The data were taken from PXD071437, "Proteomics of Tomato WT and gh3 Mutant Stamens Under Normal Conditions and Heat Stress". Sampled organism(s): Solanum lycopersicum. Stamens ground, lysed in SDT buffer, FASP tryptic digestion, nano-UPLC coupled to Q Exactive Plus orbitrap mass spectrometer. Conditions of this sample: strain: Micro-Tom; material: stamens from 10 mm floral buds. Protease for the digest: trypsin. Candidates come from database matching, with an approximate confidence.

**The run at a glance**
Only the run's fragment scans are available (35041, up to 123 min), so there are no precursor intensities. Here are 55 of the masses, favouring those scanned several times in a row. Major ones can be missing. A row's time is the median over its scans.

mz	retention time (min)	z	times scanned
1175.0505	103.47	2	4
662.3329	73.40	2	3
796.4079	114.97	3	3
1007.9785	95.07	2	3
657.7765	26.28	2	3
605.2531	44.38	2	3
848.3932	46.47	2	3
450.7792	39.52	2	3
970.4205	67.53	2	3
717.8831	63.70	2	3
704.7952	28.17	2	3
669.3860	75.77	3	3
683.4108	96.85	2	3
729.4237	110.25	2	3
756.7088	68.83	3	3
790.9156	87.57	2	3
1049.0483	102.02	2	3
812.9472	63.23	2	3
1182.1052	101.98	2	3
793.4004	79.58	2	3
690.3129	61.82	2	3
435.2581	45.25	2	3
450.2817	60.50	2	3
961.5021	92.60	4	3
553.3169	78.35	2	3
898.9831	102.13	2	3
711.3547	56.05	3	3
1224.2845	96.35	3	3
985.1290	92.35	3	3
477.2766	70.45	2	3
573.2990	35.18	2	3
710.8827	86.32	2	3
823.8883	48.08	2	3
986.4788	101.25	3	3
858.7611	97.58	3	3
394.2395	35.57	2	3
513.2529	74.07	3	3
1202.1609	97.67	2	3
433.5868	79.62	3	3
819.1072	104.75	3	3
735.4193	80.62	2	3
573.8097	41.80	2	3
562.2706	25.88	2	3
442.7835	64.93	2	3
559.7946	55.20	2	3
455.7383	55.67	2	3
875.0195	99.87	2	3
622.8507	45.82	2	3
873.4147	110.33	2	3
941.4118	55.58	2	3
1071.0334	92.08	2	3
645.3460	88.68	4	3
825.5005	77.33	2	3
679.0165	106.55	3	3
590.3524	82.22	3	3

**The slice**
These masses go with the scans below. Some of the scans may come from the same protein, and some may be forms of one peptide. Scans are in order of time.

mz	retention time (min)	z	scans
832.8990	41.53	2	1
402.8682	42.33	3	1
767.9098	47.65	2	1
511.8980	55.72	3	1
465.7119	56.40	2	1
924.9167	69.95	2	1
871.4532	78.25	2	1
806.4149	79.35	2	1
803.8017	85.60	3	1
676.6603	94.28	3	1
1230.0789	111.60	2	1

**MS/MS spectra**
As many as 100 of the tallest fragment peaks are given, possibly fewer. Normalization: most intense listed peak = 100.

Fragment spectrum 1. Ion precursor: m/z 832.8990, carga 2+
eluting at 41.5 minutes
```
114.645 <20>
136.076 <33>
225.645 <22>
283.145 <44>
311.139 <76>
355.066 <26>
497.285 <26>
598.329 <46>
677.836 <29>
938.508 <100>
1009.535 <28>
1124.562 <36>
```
Matched peaks: 497.285 is y5, 598.329 is y6, 938.508 is y9, 1009.535 is y10, 1124.562 is y11, 677.836 is y13(2+), 311.139 is b2, 283.145 is a2, 136.076 is imm(Y)
Call: YFETDAPKDTPGAPR [0.90]
Source protein: coproporphyrinogen oxidase (A0A3Q7I9A2)

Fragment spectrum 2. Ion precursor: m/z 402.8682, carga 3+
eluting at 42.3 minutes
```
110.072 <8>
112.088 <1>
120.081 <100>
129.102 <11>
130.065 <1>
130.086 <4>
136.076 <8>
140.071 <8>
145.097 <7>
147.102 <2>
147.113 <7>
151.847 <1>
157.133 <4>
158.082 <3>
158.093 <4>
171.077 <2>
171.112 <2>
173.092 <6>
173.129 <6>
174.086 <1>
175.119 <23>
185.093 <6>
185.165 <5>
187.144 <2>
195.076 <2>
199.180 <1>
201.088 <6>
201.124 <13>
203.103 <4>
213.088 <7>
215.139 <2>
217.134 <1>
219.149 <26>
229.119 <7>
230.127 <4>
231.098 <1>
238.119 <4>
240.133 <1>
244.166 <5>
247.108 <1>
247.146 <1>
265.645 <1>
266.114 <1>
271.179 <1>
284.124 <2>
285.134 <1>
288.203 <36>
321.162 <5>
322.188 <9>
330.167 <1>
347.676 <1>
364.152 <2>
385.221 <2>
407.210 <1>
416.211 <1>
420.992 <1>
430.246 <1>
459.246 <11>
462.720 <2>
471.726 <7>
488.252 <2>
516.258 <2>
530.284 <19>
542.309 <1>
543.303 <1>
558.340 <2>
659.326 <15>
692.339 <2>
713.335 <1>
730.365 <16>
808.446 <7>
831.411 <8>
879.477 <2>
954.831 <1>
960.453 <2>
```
Matched peaks: 175.119 is y1, 322.188 is y2, 459.246 is y3, 230.127 is y3(2+), 530.284 is y4, 265.645 is y4(2+), 659.326 is y5, 330.167 is y5(2+), 730.365 is y6, 831.411 is y7, 416.211 is y7(2+), 960.453 is y8, 247.146 is b2, 158.093 is y1-NH3, 321.162 is y5-H2O(2+), 713.335 is y6-NH3, 471.726 is y8-H2O(2+), 219.149 is a2, 145.097 is int TA-CO, 173.092 is int TA, 201.088 is int AE, 201.124 is int VE-CO, 203.103 is int ET-CO, 213.088 is int ET-H2O, 229.119 is int VE, 231.098 is int ET, 285.134 is int HF, 110.072 is imm(H), 112.088 is imm(R-NH3), 120.081 is imm(F)
Call: FVETAEAHFR [0.99]
Source protein: Ribosomal protein (LOC101256124, A0A3Q7EJ55)

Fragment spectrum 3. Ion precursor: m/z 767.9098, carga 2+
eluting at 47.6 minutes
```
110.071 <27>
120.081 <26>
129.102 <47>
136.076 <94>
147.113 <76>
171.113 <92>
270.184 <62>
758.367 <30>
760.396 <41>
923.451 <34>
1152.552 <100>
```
Matched peaks: 147.113 is y1, 923.451 is y8, 1152.552 is y10, 171.113 is b2, 270.184 is b3, 129.102 is y1-H2O, 120.081 is imm(F)
Call: VAVLTQGEKFDEAK [0.90]
Source protein: Ribosomal protein (LOC101256124, A0A3Q7EJ55)

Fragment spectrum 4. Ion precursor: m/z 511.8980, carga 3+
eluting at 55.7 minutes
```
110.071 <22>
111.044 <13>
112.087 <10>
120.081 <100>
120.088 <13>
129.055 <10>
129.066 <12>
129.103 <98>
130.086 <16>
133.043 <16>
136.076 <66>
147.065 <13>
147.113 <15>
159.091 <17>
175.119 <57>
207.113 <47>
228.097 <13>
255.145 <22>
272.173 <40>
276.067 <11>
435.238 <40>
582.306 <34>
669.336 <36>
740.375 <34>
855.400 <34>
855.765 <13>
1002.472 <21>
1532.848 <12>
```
Matched peaks: 175.119 is y1, 272.173 is y2, 435.238 is y3, 582.306 is y4, 669.336 is y5, 740.375 is y6, 855.400 is y7, 1002.472 is y8, 129.066 is b2, 255.145 is y2-NH3, 276.067 is int C[Carbamidomethyl]D, 112.087 is imm(R-NH3), 120.081 is imm(F), 133.043 is imm(C(cam)), 136.076 is imm(Y)
Call: GAC[Carbamidomethyl]DKFDASFYPR [0.99]
Source protein: coproporphyrinogen oxidase (A0A3Q7I9A2)

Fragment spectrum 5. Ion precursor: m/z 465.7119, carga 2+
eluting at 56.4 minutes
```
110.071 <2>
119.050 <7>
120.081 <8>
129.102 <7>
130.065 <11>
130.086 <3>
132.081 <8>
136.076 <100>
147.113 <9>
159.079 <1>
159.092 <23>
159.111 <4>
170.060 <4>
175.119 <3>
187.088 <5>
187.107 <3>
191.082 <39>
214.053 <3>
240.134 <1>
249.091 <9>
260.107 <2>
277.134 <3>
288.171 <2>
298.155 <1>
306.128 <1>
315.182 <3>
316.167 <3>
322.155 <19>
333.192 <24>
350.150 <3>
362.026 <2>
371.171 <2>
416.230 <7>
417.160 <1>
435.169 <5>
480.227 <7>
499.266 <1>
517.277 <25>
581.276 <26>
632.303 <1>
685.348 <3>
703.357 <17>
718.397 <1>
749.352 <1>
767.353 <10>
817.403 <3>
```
Matched peaks: no assignments
Call: unknown

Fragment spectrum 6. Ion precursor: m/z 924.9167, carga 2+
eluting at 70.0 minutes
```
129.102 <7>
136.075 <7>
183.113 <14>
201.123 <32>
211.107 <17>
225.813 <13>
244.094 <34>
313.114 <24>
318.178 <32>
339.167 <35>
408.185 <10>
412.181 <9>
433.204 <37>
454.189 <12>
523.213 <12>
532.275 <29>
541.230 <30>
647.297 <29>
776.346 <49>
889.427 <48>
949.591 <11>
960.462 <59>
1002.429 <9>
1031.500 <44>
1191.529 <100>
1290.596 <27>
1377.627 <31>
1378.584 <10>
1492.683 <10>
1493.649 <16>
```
Matched peaks: 318.178 is y4, 433.204 is y5, 532.275 is y6, 647.297 is y7, 776.346 is y8, 889.427 is y9, 960.462 is y10, 1031.500 is y11, 1191.529 is y12, 1290.596 is y13, 1377.627 is y14, 1492.683 is y15, 129.102 is y1-H2O, 211.107 is b2-H2O, 339.167 is b3-H2O, 454.189 is b4-H2O, 541.230 is b5-H2O, 201.123 is a2, 244.094 is int QD
Call: EVQDSVC[Carbamidomethyl]AALEDVDGGGK [0.99]
Source protein: coproporphyrinogen oxidase (A0A3Q7I9A2)

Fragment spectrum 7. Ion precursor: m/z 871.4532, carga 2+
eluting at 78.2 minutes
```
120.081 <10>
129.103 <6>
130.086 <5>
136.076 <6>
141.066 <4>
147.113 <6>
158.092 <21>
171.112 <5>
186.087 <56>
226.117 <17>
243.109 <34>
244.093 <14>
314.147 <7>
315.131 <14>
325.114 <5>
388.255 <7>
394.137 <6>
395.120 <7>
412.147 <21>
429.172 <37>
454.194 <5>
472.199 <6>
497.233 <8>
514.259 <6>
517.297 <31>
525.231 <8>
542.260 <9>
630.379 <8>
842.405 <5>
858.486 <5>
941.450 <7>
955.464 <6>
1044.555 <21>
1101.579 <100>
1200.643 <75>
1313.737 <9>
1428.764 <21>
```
Matched peaks: 147.113 is y1, 388.255 is y3, 517.297 is y4, 630.379 is y5, 858.486 is y7, 1044.555 is y9, 1101.579 is y10, 1200.643 is y11, 1313.737 is y12, 1428.764 is y13, 186.087 is b2, 243.109 is b3, 314.147 is b4, 429.172 is b5, 542.260 is b6, 129.103 is y1-H2O, 130.086 is y1-NH3, 412.147 is b5-NH3, 525.231 is b6-NH3, 158.092 is a2, 514.259 is a6, 244.093 is int GAD, 315.131 is int AGAD
Call: NAGADIVGGEDLIEQIK [0.99]
Source protein: Ribosomal protein (LOC101256124, A0A3Q7EJ55)

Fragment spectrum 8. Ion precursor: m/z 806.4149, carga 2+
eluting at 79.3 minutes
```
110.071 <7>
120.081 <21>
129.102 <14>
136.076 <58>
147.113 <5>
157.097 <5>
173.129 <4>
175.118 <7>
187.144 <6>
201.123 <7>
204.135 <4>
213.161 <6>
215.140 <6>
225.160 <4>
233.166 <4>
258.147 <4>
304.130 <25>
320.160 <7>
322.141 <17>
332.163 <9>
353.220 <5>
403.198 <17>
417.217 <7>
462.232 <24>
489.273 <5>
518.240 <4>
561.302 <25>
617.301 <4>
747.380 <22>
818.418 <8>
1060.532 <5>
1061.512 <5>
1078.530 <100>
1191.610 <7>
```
Matched peaks: 147.113 is y1, 204.135 is y2, 462.232 is y5, 561.302 is y6, 747.380 is y7, 818.418 is y8, 1078.530 is y10, 1191.610 is y11, 157.097 is b2, 320.160 is b3, 1060.532 is y10-H2O, 1061.512 is y10-NH3, 403.198 is b4-H2O, 129.102 is a2, 187.144 is int TL-CO, 215.140 is int TL, 304.130 is int GYT-H2O, 322.141 is int GYT, 332.163 is int PYA, 518.240 is int PYAW, 136.076 is imm(Y)
Call: VGYTLPYAWVGNSGK [0.99]
Source protein: Protein EXORDIUM-like 3 (A0A3Q7GRE9)

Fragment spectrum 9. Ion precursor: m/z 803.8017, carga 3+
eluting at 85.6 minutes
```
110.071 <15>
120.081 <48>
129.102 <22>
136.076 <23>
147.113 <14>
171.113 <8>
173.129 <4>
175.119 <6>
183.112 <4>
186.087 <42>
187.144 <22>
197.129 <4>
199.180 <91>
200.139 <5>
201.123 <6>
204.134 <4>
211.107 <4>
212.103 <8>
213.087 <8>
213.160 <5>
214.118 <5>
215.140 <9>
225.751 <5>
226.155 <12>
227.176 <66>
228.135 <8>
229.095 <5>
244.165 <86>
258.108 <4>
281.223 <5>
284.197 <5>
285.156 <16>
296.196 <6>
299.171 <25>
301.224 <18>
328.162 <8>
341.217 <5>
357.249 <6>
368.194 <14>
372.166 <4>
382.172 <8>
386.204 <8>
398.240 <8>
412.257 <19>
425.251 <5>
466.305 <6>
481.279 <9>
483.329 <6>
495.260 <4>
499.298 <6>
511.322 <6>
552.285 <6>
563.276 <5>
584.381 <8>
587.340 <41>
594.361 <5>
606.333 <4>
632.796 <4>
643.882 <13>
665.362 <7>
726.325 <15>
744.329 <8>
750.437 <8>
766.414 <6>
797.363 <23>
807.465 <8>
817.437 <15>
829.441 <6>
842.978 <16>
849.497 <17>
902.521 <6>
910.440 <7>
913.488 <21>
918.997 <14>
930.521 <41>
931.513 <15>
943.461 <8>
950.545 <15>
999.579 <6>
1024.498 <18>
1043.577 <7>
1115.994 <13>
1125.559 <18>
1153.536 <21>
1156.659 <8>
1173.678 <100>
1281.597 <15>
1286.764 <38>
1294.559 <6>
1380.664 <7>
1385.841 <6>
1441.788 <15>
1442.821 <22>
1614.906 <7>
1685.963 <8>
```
Matched peaks: 147.113 is y1, 244.165 is y2, 357.249 is y3, 584.381 is y5, 849.497 is y7, 425.251 is y7(2+), 1173.678 is y10, 587.340 is y10(2+), 1286.764 is y11, 643.882 is y11(2+), 1385.841 is y12, 750.437 is y14(2+), 807.465 is y15(2+), 842.978 is y16(2+), 999.579 is y19(2+), 227.176 is b2, 284.197 is b3, 412.257 is b4, 511.322 is b5, 129.102 is y1-H2O, 226.155 is y2-H2O, 1156.659 is y10-NH3, 594.361 is b6-H2O, 199.180 is a2, 483.329 is a5, 171.113 is int LG, 173.129 is int VT-CO, 183.112 is int VT-H2O, 186.087 is int GQ, 187.144 is int TI-CO, 197.129 is int TI-H2O, 200.139 is int QV-CO, 201.123 is int VT, 212.103 is int PN, 213.160 is int VL, 214.118 is int GGV, 215.140 is int TI, 228.135 is int QV, 229.095 is int NGG, 285.156 is int GQV, 299.171 is int LGQ, 328.162 is int NGGV, 341.217 is int NLL, 386.204 is int GQVT, 398.240 is int LGQV, 110.071 is imm(H)
Call: LLGQVTIANGGVLPNIHQNLLPK [0.99]
Source protein: Histone H2A (LOC101256806, A0A3Q7J2B5)

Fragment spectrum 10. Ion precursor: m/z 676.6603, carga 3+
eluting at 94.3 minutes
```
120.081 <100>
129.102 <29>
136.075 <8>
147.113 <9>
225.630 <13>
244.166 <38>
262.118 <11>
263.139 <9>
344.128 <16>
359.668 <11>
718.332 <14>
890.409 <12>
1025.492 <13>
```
Matched peaks: 147.113 is y1, 244.166 is y2, 718.332 is y6, 359.668 is y6(2+), 890.409 is y8, 262.118 is b3, 1025.492 is b9, 129.102 is y1-H2O, 344.128 is int PDM, 120.081 is imm(F)
Call: GGFMEFDKLIATPDMMPK [0.90]
Source protein: Ribosomal protein (LOC101256124, A0A3Q7EJ55)

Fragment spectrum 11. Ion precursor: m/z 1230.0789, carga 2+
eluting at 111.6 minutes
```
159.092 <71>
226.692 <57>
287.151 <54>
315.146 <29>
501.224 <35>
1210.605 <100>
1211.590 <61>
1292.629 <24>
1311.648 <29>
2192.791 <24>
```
Matched peaks: 1210.605 is y10, 1311.648 is y11, 315.146 is b2, 501.224 is b3, 287.151 is a2, 159.092 is imm(W)
Call: QWWFGGGTDLTPAYIFEEDVK [0.60]
Source protein: coproporphyrinogen oxidase (A0A3Q7I9A2), if the peptide is right

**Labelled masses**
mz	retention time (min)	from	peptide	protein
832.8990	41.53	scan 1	YFETDAPKDTPGAPR	coproporphyrinogen oxidase (A0A3Q7I9A2)
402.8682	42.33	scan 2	FVETAEAHFR	Ribosomal protein (A0A3Q7EJ55)
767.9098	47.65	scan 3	VAVLTQGEKFDEAK	Ribosomal protein (A0A3Q7EJ55)
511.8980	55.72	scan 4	GAC[Carbamidomethyl]DKFDASFYPR	coproporphyrinogen oxidase (A0A3Q7I9A2)
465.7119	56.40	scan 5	unknown	-
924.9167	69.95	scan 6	EVQDSVC[Carbamidomethyl]AALEDVDGGGK	coproporphyrinogen oxidase (A0A3Q7I9A2)
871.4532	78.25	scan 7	NAGADIVGGEDLIEQIK	Ribosomal protein (A0A3Q7EJ55)
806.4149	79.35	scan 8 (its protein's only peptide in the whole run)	VGYTLPYAWVGNSGK	Protein EXORDIUM-like 3 (A0A3Q7GRE9) (rests on one peptide)
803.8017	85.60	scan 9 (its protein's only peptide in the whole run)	LLGQVTIANGGVLPNIHQNLLPK	Histone H2A (A0A3Q7J2B5) (rests on one peptide)
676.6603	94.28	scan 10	GGFMEFDKLIATPDMMPK	Ribosomal protein (A0A3Q7EJ55)
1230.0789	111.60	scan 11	QWWFGGGTDLTPAYIFEEDVK (uncertain)	coproporphyrinogen oxidase (A0A3Q7I9A2), if the peptide is right

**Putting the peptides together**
- Scans 1, 4 and 6: 3 peptides of coproporphyrinogen oxidase (A0A3Q7I9A2). These scans cover residues 101-118, 205-219 and 248-260 of its 399 residues. Scan 11 may belong here too.
- Scans 2, 3, 7 and 10: 4 peptides of Ribosomal protein (LOC101256124, A0A3Q7EJ55). These scans cover residues 139-148 and 176-224 of its 338 residues.